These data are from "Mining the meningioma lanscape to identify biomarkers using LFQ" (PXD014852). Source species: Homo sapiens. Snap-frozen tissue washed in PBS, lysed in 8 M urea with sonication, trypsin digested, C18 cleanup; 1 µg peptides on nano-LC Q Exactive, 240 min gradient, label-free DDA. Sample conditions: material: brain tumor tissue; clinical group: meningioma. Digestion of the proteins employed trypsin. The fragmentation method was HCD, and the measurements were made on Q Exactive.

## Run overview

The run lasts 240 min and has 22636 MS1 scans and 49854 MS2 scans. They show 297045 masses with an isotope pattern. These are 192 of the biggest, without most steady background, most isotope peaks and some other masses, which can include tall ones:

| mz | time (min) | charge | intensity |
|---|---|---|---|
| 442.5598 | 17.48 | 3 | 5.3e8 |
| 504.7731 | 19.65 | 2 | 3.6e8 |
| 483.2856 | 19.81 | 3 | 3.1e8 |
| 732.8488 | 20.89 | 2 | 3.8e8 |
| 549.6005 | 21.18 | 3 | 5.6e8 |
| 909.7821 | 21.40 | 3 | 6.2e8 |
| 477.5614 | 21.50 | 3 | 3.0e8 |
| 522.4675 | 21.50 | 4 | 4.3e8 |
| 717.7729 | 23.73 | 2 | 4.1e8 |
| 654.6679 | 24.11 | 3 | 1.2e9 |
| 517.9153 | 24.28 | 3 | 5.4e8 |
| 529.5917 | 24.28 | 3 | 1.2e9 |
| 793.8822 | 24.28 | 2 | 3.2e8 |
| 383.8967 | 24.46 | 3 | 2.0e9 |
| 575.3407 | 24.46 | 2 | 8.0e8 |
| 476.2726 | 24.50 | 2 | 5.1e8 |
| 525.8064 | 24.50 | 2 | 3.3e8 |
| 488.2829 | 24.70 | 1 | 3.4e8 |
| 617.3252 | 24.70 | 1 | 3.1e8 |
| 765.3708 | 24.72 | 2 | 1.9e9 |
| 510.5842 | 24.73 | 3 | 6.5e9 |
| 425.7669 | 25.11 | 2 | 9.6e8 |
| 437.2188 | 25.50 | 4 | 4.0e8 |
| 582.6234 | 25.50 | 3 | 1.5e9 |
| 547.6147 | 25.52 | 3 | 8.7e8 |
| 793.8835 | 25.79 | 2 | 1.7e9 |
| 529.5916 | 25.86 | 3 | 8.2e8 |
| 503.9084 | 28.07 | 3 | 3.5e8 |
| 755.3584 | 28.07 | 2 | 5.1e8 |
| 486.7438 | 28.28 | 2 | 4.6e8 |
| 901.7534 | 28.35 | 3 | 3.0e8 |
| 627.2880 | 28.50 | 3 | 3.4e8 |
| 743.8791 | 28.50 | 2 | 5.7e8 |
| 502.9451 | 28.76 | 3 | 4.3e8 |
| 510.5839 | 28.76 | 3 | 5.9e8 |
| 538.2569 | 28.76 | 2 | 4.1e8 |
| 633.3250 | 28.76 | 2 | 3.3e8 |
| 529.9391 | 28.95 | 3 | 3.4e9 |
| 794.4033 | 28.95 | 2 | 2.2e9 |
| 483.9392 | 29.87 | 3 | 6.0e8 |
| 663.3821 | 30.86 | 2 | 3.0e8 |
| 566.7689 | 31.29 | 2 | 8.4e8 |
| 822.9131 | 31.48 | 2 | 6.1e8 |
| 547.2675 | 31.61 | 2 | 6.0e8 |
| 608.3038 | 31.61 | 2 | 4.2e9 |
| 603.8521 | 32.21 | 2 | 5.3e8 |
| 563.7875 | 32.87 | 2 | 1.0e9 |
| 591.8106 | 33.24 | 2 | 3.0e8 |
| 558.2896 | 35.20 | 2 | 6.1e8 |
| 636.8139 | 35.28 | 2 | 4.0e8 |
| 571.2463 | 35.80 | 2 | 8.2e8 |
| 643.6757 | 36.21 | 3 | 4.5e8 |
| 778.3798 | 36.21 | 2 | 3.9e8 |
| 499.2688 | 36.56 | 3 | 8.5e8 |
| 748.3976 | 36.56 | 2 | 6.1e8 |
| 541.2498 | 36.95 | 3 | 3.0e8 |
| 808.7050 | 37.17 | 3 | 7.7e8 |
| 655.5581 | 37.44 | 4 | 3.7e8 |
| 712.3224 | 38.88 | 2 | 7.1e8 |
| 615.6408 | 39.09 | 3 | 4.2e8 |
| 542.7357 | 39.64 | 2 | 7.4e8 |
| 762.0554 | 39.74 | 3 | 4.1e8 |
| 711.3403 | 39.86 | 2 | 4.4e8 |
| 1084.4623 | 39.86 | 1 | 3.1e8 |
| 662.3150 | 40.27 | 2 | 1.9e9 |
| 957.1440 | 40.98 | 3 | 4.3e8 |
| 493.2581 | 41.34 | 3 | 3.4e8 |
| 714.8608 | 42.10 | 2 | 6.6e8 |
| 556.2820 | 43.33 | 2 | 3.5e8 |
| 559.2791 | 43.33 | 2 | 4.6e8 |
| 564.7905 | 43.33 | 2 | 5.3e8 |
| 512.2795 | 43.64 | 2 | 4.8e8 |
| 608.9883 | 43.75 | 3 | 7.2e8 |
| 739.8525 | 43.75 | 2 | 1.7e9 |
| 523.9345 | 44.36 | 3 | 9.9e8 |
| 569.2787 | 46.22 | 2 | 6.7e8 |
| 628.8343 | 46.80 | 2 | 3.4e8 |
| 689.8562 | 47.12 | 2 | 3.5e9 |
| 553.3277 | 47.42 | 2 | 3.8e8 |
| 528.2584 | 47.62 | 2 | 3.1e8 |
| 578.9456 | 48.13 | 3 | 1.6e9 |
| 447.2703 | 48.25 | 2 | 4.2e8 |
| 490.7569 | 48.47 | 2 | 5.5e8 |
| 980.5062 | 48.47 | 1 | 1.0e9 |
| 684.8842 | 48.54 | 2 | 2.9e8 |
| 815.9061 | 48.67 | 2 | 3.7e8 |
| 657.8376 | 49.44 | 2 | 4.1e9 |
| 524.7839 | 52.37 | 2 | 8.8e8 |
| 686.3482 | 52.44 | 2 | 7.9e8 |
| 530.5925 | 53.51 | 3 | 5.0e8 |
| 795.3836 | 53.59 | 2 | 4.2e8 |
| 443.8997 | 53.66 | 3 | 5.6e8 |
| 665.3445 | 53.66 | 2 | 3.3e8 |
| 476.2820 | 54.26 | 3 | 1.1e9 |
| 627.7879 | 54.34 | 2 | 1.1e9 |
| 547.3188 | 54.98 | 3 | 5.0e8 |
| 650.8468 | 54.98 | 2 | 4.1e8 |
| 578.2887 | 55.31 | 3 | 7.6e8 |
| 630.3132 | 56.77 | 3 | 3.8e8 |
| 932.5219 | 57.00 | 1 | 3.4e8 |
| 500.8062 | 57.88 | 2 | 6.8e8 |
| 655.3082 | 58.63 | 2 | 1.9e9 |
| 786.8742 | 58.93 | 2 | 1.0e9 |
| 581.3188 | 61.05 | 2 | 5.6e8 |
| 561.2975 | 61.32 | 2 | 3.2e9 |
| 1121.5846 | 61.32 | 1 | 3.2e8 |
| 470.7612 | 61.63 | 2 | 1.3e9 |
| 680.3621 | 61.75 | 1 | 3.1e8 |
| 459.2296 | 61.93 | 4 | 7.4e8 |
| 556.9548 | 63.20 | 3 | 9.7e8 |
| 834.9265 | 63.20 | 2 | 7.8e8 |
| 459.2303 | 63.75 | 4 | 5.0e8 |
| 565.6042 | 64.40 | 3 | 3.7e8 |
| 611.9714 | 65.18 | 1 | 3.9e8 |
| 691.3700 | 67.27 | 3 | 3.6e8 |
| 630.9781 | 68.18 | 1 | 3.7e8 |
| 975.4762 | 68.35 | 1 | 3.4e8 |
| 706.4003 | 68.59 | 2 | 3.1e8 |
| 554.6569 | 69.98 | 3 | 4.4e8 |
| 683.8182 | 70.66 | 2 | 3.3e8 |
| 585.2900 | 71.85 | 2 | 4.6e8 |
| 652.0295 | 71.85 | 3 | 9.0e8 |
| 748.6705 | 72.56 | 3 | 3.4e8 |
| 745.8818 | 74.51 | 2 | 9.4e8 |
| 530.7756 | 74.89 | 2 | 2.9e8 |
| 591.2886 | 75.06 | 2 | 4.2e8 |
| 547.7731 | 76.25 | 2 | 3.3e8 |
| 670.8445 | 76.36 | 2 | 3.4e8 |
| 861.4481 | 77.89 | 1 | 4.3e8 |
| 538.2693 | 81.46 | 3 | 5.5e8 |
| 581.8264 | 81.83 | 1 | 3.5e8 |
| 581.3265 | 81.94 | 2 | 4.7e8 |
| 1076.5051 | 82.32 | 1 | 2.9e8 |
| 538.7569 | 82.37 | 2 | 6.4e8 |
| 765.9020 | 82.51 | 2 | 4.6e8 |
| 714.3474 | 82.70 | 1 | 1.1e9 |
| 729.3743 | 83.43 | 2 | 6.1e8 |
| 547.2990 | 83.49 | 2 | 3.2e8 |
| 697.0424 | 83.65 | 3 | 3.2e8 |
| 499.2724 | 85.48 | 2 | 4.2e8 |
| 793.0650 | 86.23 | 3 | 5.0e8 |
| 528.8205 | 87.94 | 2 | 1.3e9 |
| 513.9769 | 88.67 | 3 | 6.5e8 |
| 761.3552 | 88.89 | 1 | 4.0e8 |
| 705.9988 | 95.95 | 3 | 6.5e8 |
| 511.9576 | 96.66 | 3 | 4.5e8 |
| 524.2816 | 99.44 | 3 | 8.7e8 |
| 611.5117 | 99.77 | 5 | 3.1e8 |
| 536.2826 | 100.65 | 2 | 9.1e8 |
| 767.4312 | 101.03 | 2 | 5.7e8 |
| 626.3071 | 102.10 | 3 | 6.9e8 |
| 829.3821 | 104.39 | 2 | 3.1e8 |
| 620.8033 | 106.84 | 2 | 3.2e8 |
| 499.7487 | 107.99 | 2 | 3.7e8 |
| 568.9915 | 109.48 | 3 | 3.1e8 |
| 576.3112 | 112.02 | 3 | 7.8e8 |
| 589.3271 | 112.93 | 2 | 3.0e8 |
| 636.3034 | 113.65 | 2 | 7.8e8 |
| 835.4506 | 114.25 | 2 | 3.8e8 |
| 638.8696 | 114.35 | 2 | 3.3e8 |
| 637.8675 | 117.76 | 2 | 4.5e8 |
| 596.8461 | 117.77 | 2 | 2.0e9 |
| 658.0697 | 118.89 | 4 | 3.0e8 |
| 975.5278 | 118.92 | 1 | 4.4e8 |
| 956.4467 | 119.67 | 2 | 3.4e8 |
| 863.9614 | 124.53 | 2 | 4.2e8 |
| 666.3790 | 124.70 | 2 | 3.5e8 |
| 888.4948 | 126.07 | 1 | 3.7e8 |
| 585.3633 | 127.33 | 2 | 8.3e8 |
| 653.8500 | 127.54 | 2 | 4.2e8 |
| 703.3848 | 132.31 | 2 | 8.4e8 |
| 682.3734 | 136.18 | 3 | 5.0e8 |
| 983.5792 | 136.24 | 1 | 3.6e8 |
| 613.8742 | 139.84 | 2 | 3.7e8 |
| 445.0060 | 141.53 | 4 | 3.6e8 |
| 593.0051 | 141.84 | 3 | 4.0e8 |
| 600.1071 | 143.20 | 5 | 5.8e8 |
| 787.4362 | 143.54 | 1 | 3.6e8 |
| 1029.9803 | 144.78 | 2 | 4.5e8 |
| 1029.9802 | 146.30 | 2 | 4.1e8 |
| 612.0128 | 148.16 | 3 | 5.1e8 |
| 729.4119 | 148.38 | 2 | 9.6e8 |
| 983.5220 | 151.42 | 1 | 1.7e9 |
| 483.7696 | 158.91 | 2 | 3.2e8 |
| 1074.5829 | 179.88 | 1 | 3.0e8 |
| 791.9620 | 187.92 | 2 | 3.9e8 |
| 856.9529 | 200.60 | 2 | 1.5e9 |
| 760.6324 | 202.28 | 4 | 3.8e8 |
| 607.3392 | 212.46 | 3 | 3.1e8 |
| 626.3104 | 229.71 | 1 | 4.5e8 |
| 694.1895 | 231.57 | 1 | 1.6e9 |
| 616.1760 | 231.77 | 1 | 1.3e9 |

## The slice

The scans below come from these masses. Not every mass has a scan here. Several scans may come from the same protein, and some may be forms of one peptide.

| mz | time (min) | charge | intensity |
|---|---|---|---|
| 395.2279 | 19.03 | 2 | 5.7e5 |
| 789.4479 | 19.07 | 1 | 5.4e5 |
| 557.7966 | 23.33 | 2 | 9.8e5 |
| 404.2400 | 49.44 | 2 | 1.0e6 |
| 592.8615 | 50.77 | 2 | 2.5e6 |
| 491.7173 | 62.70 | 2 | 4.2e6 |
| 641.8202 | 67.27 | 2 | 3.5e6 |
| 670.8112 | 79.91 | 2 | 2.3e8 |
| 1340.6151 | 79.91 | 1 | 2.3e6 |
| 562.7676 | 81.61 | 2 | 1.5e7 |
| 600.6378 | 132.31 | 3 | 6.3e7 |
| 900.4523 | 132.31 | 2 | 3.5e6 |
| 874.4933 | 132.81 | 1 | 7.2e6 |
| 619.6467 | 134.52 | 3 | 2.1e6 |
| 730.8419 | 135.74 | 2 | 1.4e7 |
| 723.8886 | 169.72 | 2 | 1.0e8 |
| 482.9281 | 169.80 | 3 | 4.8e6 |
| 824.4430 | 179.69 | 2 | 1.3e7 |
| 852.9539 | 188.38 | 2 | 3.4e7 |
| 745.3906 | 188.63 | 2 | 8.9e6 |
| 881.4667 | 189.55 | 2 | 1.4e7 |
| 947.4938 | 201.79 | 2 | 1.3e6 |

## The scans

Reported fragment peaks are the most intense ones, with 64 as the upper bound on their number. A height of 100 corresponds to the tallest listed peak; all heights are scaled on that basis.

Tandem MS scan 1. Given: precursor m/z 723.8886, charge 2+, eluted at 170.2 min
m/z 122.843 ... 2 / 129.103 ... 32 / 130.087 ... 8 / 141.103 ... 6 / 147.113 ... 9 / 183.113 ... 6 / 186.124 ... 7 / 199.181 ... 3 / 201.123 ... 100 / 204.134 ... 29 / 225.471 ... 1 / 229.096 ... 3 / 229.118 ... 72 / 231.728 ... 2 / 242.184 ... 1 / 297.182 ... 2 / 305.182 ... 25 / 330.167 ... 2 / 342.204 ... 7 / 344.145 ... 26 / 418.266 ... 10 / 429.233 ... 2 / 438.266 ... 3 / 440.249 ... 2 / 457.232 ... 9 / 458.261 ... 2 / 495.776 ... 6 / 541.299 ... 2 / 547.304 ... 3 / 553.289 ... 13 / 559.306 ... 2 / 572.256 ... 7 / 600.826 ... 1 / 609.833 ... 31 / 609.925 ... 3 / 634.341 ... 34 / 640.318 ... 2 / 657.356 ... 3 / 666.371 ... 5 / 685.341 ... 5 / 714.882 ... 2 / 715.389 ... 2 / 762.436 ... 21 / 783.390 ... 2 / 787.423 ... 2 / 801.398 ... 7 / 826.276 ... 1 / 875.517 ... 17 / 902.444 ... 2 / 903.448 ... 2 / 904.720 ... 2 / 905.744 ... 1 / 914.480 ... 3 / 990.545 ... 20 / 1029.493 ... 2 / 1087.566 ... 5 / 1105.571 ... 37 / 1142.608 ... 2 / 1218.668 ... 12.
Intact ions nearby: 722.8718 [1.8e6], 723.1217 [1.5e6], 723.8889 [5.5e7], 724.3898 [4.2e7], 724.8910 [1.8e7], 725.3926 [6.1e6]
Possible sequences:
1. DLLDDLKSELTGK, 99%
Ions assigned: y1 147.113, y2 204.134, y3 305.182, y4 418.266, y5 547.304, y6 634.341, y7 762.436, y8 875.517, y8^2+ 438.266, y9 990.545, y9^2+ 495.776, y10 1105.571, y10^2+ 553.289, y11 1218.668, y11^2+ 609.833, y12^2+ 666.371, b2 229.118, b3 342.204, b4 457.232, b5 572.256, b6 685.341, y1-H2O 129.103, y1-NH3 130.087, y2-H2O 186.124, y10-H2O 1087.566, y11-H2O^2+ 600.826, a2 201.123, a4 429.233, precursor-H2O^2+ 714.882, int LK 242.184, int SEL 330.167, int LDD 344.145, int LKSE 458.261, precursor-H2O^2+ isotope 715.389

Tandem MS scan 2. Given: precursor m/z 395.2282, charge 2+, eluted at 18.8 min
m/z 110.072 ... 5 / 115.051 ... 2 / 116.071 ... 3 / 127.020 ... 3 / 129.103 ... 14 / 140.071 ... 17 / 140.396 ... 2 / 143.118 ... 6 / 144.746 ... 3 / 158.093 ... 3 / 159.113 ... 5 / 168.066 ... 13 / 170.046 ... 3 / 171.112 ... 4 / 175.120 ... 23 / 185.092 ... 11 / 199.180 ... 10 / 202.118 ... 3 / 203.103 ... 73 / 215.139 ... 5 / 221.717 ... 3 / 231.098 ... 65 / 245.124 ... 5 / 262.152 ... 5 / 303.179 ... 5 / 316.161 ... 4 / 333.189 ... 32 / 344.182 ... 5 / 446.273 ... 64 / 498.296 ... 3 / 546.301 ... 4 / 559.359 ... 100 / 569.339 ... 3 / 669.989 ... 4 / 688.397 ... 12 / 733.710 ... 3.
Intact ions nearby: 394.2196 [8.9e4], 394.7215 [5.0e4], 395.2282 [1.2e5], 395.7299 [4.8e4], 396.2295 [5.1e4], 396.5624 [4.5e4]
Possible sequences:
1. TEIIASR, 99%
Ions assigned: y1 175.120, y2 262.152, y3 333.189, y4 446.273, y5 559.359, y6 688.397, b2 231.098, b3 344.182, y1-NH3 158.093, y2-NH3 245.124, y3-NH3 316.161, a2 203.103

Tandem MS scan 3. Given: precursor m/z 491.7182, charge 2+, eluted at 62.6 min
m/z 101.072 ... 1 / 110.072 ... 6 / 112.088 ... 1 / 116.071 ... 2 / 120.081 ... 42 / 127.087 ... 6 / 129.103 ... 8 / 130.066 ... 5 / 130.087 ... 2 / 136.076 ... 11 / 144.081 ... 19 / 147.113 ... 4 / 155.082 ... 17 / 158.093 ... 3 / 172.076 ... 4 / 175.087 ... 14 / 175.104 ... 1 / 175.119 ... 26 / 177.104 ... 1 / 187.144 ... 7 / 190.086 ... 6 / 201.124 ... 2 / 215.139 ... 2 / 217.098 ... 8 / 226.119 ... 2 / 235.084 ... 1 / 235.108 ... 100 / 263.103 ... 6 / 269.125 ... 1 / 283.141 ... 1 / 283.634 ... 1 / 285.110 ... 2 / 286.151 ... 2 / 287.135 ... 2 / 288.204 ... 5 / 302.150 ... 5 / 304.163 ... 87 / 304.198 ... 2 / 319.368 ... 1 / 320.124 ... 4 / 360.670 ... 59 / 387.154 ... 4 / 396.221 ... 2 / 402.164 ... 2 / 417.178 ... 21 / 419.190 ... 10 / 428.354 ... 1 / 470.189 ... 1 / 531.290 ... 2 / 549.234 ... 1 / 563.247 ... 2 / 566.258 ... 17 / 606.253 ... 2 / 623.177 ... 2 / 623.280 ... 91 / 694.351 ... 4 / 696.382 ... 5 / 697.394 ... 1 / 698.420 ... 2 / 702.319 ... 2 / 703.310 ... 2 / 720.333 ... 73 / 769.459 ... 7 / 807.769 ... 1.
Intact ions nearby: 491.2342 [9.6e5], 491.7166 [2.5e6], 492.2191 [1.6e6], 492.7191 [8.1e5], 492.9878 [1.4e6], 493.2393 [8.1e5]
Possible sequences:
1. DFPGFDER, 99%
Ions assigned: y1 175.119, y2 304.163, y3 419.190, y4 566.258, y4^2+ 283.634, y5 623.280, y6 720.333, y6^2+ 360.670, b2 263.103, b4 417.178, y1-NH3 158.093, y2-H2O 286.151, y2-NH3 287.135, y3-NH3 402.164, y4-NH3 549.234, y5-NH3 606.253, y6-H2O 702.319, y6-NH3 703.310, a2 235.108, int PG-CO 127.087, int PG 155.082, int FPG 302.150, int GFD 320.124, imm(R-NH3) 112.088, imm(F) 120.081

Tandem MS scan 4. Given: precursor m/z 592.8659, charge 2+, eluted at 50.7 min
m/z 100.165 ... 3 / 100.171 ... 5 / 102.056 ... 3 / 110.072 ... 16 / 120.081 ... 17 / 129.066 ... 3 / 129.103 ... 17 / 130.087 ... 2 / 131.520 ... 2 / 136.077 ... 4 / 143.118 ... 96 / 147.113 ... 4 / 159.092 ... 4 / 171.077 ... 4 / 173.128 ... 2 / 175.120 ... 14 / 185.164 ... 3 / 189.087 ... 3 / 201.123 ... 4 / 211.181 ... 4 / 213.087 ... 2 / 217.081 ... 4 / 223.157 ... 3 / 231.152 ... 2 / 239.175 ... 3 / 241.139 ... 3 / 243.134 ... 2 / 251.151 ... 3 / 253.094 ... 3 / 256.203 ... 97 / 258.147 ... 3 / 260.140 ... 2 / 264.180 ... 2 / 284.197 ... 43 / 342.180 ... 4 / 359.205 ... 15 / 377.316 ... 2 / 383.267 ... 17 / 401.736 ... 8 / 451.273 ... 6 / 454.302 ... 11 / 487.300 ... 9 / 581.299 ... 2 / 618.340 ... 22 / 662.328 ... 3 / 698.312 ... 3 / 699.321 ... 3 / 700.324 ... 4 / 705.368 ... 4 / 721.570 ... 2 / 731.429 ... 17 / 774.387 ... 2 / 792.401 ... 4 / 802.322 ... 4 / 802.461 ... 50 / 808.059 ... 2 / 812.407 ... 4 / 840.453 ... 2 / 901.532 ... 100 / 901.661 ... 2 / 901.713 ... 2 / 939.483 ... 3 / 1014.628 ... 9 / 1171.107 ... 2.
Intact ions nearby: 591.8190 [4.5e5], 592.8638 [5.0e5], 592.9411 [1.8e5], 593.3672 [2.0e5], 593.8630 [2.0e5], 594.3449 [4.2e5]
Possible sequences:
1. [Carbamidomethyl]-LIVALMKPSR, 65%
Ions assigned: y1 175.120, y3 359.205, y4 487.300, y5 618.340, y6 731.429, y7 802.461, y7^2+ 401.736, y8 901.532, y8^2+ 451.273, b2 284.197, b3 383.267, b4 454.302, y3-NH3 342.180, a1 143.118, a2 256.203

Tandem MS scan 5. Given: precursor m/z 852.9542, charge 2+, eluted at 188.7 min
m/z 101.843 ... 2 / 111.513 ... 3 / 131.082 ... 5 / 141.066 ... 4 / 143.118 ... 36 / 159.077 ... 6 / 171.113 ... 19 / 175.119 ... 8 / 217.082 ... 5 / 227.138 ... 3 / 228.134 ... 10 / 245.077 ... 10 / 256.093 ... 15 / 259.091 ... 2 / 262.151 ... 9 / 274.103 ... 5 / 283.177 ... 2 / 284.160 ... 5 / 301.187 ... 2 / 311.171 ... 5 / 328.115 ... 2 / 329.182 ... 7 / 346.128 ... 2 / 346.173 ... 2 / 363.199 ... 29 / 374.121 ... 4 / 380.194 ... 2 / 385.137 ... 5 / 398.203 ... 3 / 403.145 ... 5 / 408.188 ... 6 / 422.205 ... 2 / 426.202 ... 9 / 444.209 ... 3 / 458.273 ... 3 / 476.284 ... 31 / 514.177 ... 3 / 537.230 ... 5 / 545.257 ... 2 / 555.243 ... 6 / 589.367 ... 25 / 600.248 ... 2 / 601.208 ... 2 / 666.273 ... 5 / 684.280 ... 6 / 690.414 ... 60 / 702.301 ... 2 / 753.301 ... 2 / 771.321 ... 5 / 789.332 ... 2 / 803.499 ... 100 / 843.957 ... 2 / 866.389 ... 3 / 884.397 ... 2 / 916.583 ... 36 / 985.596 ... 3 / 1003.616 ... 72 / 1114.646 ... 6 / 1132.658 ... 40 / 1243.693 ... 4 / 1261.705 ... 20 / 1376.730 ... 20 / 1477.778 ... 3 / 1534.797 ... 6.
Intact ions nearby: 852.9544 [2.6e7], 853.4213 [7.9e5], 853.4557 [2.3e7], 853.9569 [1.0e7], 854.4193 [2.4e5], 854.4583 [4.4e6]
Possible sequences:
1. GLGTDEESILTLLTSR, 99%
Ions assigned: y1 175.119, y2 262.151, y3 363.199, y4 476.284, y5 589.367, y6 690.414, y7 803.499, y8 916.583, y9 1003.616, y10 1132.658, y11 1261.705, y12 1376.730, y13 1477.778, y14 1534.797, b2 171.113, b3 228.134, b4 329.182, b5 444.209, b7 702.301, b8 789.332, y3-NH3 346.173, y4-H2O 458.273, y9-H2O 985.596, y10-H2O 1114.646, y11-H2O 1243.693, b4-H2O 311.171, b5-H2O 426.202, b6-H2O 555.243, b7-H2O 684.280, b8-H2O 771.321, b9-H2O 884.397, a2 143.118, a4 301.187, precursor-H2O^2+ 843.957, int GT-CO 131.082, int GT-H2O 141.066, int GT 159.077, int TD 217.082, int DE 245.077, int GTD-H2O 256.093, int EE 259.091, int GTD 274.103, int DEE 374.121, int GTDE 403.145

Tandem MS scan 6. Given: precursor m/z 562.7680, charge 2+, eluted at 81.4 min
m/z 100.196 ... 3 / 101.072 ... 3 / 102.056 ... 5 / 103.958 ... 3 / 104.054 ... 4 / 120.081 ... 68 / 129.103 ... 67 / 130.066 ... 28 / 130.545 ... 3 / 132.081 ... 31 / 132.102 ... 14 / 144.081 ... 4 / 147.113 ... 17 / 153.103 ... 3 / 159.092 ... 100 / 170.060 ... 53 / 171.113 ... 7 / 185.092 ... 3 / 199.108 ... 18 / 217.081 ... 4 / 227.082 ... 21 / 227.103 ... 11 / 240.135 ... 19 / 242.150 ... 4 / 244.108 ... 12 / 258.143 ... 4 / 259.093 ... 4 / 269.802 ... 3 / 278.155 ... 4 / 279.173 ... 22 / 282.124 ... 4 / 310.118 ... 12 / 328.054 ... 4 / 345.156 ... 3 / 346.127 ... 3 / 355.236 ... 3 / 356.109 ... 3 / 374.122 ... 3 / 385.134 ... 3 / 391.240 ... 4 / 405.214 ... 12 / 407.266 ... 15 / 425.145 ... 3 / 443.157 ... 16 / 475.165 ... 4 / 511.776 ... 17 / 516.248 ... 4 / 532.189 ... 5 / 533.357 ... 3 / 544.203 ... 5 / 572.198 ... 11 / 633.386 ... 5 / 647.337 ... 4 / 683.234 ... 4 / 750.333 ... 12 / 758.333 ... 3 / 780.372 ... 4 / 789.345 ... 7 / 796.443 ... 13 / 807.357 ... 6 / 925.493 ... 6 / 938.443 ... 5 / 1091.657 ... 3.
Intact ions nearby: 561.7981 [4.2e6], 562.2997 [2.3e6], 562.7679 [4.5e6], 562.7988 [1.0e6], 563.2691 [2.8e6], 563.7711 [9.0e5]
Possible sequences:
1. WGTDEEKFI, 85%
Ions assigned: y1 132.102, y2 279.173, y3 407.266, y6 780.372, y8 938.443, b2 244.108, b3 345.156, y5-H2O 647.337, int TDE 346.127, int DEE-H2O 356.109, int DEE 374.122, int EKF 405.214, int TDEE 475.165, imm(E) 102.056, imm(F) 120.081, imm(W) 159.092

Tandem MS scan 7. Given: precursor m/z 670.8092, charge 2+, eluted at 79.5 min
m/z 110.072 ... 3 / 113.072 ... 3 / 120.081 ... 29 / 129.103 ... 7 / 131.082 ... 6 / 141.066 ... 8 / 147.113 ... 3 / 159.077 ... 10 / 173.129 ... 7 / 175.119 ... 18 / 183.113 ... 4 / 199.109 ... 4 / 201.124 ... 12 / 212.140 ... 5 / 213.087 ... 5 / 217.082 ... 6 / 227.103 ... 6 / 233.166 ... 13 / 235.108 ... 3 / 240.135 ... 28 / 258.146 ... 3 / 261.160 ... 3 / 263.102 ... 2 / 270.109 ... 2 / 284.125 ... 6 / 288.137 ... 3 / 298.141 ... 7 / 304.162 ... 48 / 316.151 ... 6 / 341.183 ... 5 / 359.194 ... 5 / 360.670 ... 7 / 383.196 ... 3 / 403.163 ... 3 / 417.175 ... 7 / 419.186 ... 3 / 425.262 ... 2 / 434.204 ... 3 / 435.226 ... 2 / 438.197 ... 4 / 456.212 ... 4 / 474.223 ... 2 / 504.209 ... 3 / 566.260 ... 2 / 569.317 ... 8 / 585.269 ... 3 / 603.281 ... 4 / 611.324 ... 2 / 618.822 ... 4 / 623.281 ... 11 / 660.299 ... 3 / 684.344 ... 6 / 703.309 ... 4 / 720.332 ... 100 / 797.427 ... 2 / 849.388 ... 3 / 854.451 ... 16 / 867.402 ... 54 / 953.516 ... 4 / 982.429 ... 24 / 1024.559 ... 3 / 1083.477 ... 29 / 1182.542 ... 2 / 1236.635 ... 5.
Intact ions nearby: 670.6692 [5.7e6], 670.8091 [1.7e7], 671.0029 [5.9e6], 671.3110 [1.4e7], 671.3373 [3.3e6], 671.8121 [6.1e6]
Against scan 3, the neutral mass is about 358.18 Da heavier. Recurring here: scan 3's y1, y2, y3, y4, y5, y6 and y6^2+.
Possible sequences:
1. GTVTDFPGFDER, 99%
Ions assigned: y1 175.119, y2 304.162, y3 419.186, y4 566.260, y5 623.281, y6 720.332, y6^2+ 360.670, y7 867.402, y7^2+ 434.204, y8 982.429, y9 1083.477, y10 1182.542, b2 159.077, b3 258.146, b4 359.194, b5 474.223, y6-NH3 703.309, y7-H2O 849.388, b2-H2O 141.066, b3-H2O 240.135, b4-H2O 341.183, b5-H2O 456.212, b6-H2O 603.281, a2 131.082, int TV-CO 173.129, int TV-H2O 183.113, int TV 201.124, int TD 217.082, int DF-CO 235.108, int DF 263.102, int VTD-H2O 298.141, int VTD 316.151, int DFPG 417.175, imm(F) 120.081

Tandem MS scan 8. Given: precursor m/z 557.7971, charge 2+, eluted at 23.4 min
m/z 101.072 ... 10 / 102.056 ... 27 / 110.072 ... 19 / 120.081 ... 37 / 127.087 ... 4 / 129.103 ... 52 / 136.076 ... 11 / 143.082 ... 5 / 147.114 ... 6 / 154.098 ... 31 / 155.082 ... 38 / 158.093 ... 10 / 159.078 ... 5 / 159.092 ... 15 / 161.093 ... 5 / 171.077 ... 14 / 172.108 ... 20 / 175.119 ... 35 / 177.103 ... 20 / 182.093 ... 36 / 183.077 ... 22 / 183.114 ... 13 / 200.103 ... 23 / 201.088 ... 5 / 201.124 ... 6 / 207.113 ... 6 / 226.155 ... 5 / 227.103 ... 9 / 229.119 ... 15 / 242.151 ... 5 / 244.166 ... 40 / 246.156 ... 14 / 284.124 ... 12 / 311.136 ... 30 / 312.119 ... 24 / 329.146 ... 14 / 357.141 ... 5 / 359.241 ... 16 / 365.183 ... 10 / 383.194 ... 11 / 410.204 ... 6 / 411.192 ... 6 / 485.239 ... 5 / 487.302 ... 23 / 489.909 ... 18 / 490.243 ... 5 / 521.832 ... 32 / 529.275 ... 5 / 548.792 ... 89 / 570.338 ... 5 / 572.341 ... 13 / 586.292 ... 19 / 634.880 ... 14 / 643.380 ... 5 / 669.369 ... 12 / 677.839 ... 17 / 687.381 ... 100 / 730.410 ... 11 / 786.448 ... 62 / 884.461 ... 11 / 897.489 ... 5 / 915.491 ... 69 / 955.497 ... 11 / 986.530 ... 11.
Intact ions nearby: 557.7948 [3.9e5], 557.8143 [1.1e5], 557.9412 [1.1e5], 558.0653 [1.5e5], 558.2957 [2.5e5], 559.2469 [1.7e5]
Possible sequences:
1. QAEVEAQLAR, 99%
Ions assigned: y1 175.119, y2 246.156, y3 359.241, y4 487.302, y6 687.381, y7 786.448, y8 915.491, y9 986.530, b2 200.103, b3 329.146, y1-NH3 158.093, y6-H2O 669.369, y8-H2O 897.489, b2-H2O 182.093, b2-NH3 183.077, b3-H2O 311.136, b3-NH3 312.119, b4-H2O 410.204, b4-NH3 411.192, a1 101.072, a2 172.108, precursor-H2O^2+ 548.792, int AE 201.088, int EV-CO 201.124, int EV 229.119, int QL 242.151, imm(E) 102.056

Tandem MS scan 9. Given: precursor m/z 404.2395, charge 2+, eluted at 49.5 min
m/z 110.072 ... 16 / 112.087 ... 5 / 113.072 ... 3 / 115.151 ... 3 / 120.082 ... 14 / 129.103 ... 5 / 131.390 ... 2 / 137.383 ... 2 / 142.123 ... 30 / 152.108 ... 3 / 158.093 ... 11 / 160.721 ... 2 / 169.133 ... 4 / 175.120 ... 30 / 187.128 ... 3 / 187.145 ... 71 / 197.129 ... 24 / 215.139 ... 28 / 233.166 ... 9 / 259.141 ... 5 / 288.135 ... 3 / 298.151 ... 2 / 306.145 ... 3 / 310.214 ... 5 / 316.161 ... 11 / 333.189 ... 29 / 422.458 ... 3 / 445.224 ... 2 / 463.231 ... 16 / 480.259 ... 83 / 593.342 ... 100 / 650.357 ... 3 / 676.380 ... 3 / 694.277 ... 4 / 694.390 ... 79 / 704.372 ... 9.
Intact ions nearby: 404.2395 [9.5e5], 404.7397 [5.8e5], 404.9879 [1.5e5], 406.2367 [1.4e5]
Possible sequences:
1. ITIFGTR, 99%
Ions assigned: y1 175.120, y3 333.189, y4 480.259, y5 593.342, y6 694.390, b2 215.139, y1-NH3 158.093, y2-NH3 259.141, y3-NH3 316.161, y4-NH3 463.231, y6-H2O 676.380, b2-H2O 197.129, b3-H2O 310.214, a2 187.145, int FGT-H2O 288.135, int FGT 306.145, imm(R-NH3) 112.087, imm(F) 120.082

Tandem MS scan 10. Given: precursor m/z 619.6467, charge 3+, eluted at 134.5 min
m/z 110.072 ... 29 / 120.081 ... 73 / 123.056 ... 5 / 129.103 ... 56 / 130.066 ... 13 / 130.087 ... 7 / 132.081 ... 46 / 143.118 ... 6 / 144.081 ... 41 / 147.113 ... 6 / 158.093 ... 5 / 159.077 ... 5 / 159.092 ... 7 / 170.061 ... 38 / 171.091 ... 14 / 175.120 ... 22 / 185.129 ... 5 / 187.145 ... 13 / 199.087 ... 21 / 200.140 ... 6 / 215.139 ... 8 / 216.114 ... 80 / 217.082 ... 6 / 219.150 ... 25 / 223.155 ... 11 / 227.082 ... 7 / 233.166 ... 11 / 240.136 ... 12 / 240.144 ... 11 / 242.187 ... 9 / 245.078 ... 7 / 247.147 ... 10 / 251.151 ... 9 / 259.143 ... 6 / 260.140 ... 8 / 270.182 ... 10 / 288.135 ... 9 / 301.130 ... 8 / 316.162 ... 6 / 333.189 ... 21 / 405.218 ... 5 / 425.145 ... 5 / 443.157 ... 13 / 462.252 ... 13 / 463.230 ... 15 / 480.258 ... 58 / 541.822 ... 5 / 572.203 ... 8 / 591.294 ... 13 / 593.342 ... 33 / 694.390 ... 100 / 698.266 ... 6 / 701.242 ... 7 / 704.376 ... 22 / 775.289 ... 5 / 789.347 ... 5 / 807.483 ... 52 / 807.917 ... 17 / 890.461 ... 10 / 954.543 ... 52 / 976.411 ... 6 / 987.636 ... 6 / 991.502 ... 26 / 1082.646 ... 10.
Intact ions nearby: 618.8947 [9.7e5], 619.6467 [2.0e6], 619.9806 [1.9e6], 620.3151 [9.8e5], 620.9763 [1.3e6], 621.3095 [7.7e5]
Relative to scan 9, this peptide measures about 1049.45 Da heavier. Recurring here: scan 9's y1, y3, y4, y5 and y6.
Possible sequences:
1. [Carbamidomethyl]-WGTDEEKFITIFGTR, 55%
2. WGTDEE[Carbamidomethyl]KFITIFGTR, 10%
Positional isomers that this scan does not fully resolve.
Ions assigned for the first candidate: y1 175.120, y3 333.189, y4 480.258, y5 593.342, y6 694.390, y8 954.543, y9 1082.646, y9^2+ 541.822, b2 301.130, b6 775.289, y1-NH3 158.093, y2-NH3 259.143, y3-NH3 316.162, y4-H2O 462.252, y4-NH3 463.230, a1 216.114, int GT 159.077, int IT-CO 187.145, int IT 215.139, int TD 217.082, int DE 245.078, imm(F) 120.081, imm(W) 159.092

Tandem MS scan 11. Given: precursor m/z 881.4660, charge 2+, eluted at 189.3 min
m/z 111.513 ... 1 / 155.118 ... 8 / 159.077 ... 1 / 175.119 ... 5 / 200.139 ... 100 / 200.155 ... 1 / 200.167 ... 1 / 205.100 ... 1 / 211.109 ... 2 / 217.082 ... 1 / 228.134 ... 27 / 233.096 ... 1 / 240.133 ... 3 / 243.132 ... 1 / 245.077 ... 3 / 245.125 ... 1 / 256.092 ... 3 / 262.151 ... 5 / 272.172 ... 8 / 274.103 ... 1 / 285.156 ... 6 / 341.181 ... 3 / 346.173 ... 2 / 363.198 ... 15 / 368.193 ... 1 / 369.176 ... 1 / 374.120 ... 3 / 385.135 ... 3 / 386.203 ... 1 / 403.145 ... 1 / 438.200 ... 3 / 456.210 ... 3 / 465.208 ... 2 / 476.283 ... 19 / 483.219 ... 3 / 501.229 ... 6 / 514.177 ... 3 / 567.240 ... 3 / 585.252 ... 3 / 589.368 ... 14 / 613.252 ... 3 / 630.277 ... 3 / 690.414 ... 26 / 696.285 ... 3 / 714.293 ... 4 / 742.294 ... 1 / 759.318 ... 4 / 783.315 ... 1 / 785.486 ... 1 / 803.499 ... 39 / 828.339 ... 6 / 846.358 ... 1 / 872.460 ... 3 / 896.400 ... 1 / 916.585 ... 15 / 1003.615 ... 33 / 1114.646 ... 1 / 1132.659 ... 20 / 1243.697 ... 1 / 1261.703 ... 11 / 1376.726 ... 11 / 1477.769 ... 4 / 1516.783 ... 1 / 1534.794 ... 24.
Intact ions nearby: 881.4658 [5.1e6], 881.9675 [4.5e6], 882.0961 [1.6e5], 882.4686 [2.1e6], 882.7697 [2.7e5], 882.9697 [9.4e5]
Compared with scan 5, the neutral mass is about 57.02 Da heavier. The peaks in common include scan 5's y7, y8, y9, y10, y11, y12, y13 and y14. Shifted by that mass: scan 5's b2 to 228.134, b3 to 285.156, b4 to 386.203, b5 to 501.229, b7 to 759.318.
Possible sequences:
1. [Carbamidomethyl]-GLGTDEESILTLLTSR, 55%
Ions assigned: y1 175.119, y2 262.151, y3 363.198, y4 476.283, y5 589.368, y6 690.414, y7 803.499, y8 916.585, y9 1003.615, y10 1132.659, y11 1261.703, y12 1376.726, y13 1477.769, y14 1534.794, b2 228.134, b3 285.156, b4 386.203, b5 501.229, b6 630.277, b7 759.318, y2-NH3 245.125, y3-NH3 346.173, y7-H2O 785.486, y10-H2O 1114.646, y11-H2O 1243.697, y14-H2O 1516.783, b4-H2O 368.193, b5-H2O 483.219, b8-H2O 828.339, a2 200.139, precursor-H2O^2+ 872.460, int GT 159.077, int TD 217.082, int DE 245.077, int GTD-H2O 256.092, int GTD 274.103, int DEE 374.120, int GTDE 403.145

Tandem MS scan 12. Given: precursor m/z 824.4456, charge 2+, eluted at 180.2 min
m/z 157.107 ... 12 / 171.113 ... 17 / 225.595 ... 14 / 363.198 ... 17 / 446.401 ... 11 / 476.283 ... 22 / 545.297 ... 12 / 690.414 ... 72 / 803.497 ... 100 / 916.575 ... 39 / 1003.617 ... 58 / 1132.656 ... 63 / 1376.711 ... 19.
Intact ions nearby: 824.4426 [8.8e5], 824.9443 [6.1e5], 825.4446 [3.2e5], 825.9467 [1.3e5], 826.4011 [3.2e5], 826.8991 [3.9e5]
Against scan 5, this peptide measures about 57.02 Da lighter. Recurring here: scan 5's y3, y4, y6, y7, y8, y9, y10 and y12. Shifted by that mass: that scan's b3 to 171.113 (b2 here).
Possible sequences:
1. LGTDEESILTLLTSR, 99%
Ions assigned: y3 363.198, y4 476.283, y6 690.414, y7 803.497, y8 916.575, y9 1003.617, y10 1132.656, y12 1376.711, b2 171.113, y1-H2O 157.107

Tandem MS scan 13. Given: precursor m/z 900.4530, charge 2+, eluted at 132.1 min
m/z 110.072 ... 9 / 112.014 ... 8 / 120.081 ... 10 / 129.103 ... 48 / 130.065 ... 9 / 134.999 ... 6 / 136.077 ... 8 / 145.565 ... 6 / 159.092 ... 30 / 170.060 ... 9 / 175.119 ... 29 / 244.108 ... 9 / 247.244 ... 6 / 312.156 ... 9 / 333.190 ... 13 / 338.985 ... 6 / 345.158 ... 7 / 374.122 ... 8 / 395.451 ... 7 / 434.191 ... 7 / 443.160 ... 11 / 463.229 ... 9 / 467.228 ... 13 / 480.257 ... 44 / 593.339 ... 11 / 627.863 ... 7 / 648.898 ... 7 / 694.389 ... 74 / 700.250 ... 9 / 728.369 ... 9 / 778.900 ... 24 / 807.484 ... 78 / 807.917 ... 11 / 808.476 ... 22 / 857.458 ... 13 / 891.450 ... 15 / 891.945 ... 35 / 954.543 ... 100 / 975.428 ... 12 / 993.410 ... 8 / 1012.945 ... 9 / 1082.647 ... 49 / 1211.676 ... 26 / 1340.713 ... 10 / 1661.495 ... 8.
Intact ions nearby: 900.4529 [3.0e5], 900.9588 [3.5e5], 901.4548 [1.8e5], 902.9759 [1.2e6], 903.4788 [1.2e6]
Compared with scan 6, the neutral mass is about 675.37 Da heavier. Recurring here: scan 6's b2 and b3. Shifted by that mass: that scan's y1 to 807.484 (y7 here), y2 to 954.543 (y8 here), y3 to 1082.647 (y9 here).
Possible sequences:
1. WGTDEEKFITIFGTR, 99%
Ions assigned: y1 175.119, y3 333.190, y4 480.257, y5 593.339, y6 694.389, y7 807.484, y8 954.543, y9 1082.647, y10 1211.676, y11 1340.713, y12^2+ 728.369, y13^2+ 778.900, b2 244.108, b3 345.158, y4-NH3 463.229, b6-H2O 700.250, b8-H2O 975.428, precursor-H2O^2+ 891.450, precursor-NH3^2+ 891.945, int DEE 374.122, imm(F) 120.081, imm(W) 159.092

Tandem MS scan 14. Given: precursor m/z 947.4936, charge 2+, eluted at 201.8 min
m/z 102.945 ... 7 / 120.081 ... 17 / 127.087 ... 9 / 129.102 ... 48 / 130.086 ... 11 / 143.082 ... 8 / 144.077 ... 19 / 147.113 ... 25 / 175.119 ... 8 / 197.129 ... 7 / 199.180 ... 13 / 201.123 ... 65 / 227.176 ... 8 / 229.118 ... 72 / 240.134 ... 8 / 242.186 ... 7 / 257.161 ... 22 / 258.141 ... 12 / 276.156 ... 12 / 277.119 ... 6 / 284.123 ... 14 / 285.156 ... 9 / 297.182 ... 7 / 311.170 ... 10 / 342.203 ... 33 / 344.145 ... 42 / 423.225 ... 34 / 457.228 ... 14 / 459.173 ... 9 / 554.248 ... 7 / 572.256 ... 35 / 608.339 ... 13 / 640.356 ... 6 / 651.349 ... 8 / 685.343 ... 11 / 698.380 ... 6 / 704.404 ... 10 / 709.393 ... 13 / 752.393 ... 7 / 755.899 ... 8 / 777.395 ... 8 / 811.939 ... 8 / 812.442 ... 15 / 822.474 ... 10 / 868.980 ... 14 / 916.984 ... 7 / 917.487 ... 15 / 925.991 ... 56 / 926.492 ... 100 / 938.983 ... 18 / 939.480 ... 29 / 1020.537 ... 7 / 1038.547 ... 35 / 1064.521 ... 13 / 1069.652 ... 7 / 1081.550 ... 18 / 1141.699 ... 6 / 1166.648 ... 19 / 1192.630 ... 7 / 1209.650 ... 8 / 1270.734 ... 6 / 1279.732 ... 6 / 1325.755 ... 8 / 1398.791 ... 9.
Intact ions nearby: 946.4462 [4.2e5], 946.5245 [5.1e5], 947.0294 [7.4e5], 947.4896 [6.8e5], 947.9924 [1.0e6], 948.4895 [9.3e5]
Compared with scan 1, this peptide measures about 447.21 Da heavier. Shared peaks include scan 1's b2, b3, b4, b5, b6 and y1. Shifted by that mass: that scan's y7 to 1209.650 (y10 here).
Possible sequences:
1. DLLDDLK[Carbamyl]SELTGKFEK, 90%
Ions assigned: y1 147.113, y2 276.156, y3 423.225, y5 608.339, y6 709.393, y7 822.474, y9 1038.547, y10 1209.650, b2 229.118, b3 342.203, b4 457.228, b5 572.256, b6 685.343, y1-H2O 129.102, y1-NH3 130.086, y2-H2O 258.141, y9-H2O 1020.537, y10-NH3 1192.630, b5-H2O 554.248, a2 201.123, precursor-NH3^2+ 938.983, int LL-CO 199.180, int LL 227.176, int FE 277.119, int LDD 344.145, imm(F) 120.081, precursor-NH3^2+ isotope 939.480

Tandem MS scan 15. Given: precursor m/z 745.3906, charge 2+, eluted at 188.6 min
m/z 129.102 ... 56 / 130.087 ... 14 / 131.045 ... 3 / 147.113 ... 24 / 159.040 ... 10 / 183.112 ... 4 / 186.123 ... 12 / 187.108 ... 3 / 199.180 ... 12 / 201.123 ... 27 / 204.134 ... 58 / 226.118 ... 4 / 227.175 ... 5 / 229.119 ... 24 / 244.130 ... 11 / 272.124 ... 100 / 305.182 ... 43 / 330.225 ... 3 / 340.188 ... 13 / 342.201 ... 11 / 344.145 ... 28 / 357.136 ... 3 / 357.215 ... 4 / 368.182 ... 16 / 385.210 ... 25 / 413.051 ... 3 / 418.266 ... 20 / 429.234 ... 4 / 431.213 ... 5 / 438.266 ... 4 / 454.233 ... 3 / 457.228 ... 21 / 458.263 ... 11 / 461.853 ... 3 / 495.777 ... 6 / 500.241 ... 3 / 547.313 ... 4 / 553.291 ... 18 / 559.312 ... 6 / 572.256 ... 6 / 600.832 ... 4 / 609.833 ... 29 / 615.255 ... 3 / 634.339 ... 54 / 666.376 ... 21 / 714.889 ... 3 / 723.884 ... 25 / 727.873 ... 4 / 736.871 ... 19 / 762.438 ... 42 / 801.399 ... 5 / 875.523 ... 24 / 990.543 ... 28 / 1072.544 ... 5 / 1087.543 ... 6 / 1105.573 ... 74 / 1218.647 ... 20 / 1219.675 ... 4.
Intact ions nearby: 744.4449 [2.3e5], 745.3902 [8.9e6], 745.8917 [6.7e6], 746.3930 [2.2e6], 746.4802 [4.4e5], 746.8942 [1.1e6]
Compared with scan 1, this peptide measures about 43.00 Da heavier. Recurring here: that scan's y8^2+, y9, y9^2+, y10, y10^2+, y11, y11^2+ and y12^2+. Shifted by that mass: that scan's b2 to 272.124, b3 to 385.210, b4 to 500.241, b5 to 615.255.
Possible sequences:
1. [Carbamyl]-DLLDDLKSELTGK, 90%
Ions assigned: y1 147.113, y2 204.134, y3 305.182, y4 418.266, y5 547.313, y6 634.339, y7 762.438, y8 875.523, y8^2+ 438.266, y9 990.543, y9^2+ 495.777, y10 1105.573, y10^2+ 553.291, y11 1218.647, y11^2+ 609.833, y12^2+ 666.376, b1 159.040, b2 272.124, b3 385.210, b4 500.241, b5 615.255, y1-H2O 129.102, y1-NH3 130.087, y2-H2O 186.123, y2-NH3 187.108, y11-H2O^2+ 600.832, a1 131.045, a2 244.130, a3 357.215, precursor-NH3^2+ 736.871, int LL-CO 199.180, int LD-CO 201.123, int LL 227.175, int LD 229.119, int LLD 342.201, int LDD 344.145, int SELT 431.213, int LLDD 457.228, int LKSE 458.263

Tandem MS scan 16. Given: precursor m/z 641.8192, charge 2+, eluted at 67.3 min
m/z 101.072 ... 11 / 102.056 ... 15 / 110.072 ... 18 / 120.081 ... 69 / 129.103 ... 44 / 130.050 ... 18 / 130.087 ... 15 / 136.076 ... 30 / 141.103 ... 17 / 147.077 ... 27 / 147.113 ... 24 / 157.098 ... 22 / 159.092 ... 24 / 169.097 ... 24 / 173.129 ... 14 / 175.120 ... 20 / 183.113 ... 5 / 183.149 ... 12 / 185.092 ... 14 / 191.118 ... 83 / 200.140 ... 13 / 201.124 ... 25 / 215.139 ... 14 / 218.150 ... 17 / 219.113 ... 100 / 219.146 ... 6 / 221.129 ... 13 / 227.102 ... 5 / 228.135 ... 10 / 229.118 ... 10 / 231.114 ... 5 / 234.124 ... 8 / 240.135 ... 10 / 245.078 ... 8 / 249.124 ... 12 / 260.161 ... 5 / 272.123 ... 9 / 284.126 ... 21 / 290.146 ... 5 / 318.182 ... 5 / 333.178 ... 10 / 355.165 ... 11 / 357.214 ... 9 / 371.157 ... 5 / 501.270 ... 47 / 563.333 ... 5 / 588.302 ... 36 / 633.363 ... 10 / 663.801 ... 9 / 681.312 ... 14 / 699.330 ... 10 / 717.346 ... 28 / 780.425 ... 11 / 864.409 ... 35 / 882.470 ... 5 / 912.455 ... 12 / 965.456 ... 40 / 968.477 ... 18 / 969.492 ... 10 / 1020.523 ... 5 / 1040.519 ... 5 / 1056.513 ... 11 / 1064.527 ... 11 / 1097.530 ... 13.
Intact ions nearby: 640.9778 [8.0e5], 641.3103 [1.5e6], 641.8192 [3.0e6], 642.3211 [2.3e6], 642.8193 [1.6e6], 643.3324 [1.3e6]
Possible sequences:
1. AFVTFESPADAK, 99%
Ions assigned: y1 147.113, y2 218.150, y3 333.178, y5 501.270, y6 588.302, y7 717.346, y8 864.409, y9 965.456, y10 1064.527, b2 219.113, b3 318.182, y1-H2O 129.103, y1-NH3 130.087, y2-H2O 200.140, y2-NH3 201.124, y7-H2O 699.330, a2 191.118, int PA-CO 141.103, int SP-CO 157.098, int PA 169.097, int SP 185.092, int TF-CO 221.129, int TF-H2O 231.114, int TF 249.124, int PAD 284.126, int PADA 355.165, int SPAD 371.157, imm(E) 102.056, imm(F) 120.081

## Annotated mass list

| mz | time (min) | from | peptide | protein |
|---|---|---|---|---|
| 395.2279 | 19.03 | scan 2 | TEIIASR | ANXA5 |
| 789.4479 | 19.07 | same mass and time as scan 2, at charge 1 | TEIIASR | ANXA5 |
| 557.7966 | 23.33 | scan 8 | QAEVEAQLAR | MYO6 (or a close relative) |
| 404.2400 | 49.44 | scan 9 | ITIFGTR | ANXA5 |
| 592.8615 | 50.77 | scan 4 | [Carbamidomethyl]-LIVALMKPSR (uncertain) | ANXA5, if the peptide is right |
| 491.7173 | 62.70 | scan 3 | DFPGFDER | ANXA5 |
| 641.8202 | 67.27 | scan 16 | AFVTFESPADAK | RBMX (or a close relative) |
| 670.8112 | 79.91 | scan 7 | GTVTDFPGFDER | ANXA5 |
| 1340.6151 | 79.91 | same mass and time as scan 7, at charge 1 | GTVTDFPGFDER | ANXA5 |
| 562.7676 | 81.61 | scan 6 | WGTDEEKFI | ANXA5 |
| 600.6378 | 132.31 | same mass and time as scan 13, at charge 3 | WGTDEEKFITIFGTR | ANXA5 |
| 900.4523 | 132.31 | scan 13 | WGTDEEKFITIFGTR | ANXA5 |
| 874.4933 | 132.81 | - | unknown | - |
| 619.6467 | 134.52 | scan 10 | [Carbamidomethyl]-WGTDEEKFITIFGTR (uncertain) | ANXA5, if the peptide is right |
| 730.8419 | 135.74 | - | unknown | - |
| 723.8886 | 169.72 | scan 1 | DLLDDLKSELTGK | ANXA5 |
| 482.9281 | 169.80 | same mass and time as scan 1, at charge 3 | DLLDDLKSELTGK | ANXA5 |
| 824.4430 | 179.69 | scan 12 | LGTDEESILTLLTSR | ANXA5 |
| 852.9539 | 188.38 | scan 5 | GLGTDEESILTLLTSR | ANXA5 |
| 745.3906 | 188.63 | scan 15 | [Carbamyl]-DLLDDLKSELTGK | ANXA5 |
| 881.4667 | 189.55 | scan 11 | [Carbamidomethyl]-GLGTDEESILTLLTSR (uncertain) | ANXA5, if the peptide is right |
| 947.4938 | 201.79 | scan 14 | DLLDDLK[Carbamyl]SELTGKFEK | ANXA5 |

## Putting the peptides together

- Scans 1, 2, 3, 5, 6, 7, 9, 12, 13, 14 and 15: 10 peptides of Annexin A5 (ANXA5, P08758). These scans cover residues 7-18, 30-45, 64-79, 111-117 and 187-201 of its 320 residues. Scans 4, 10 and 11 may belong here too.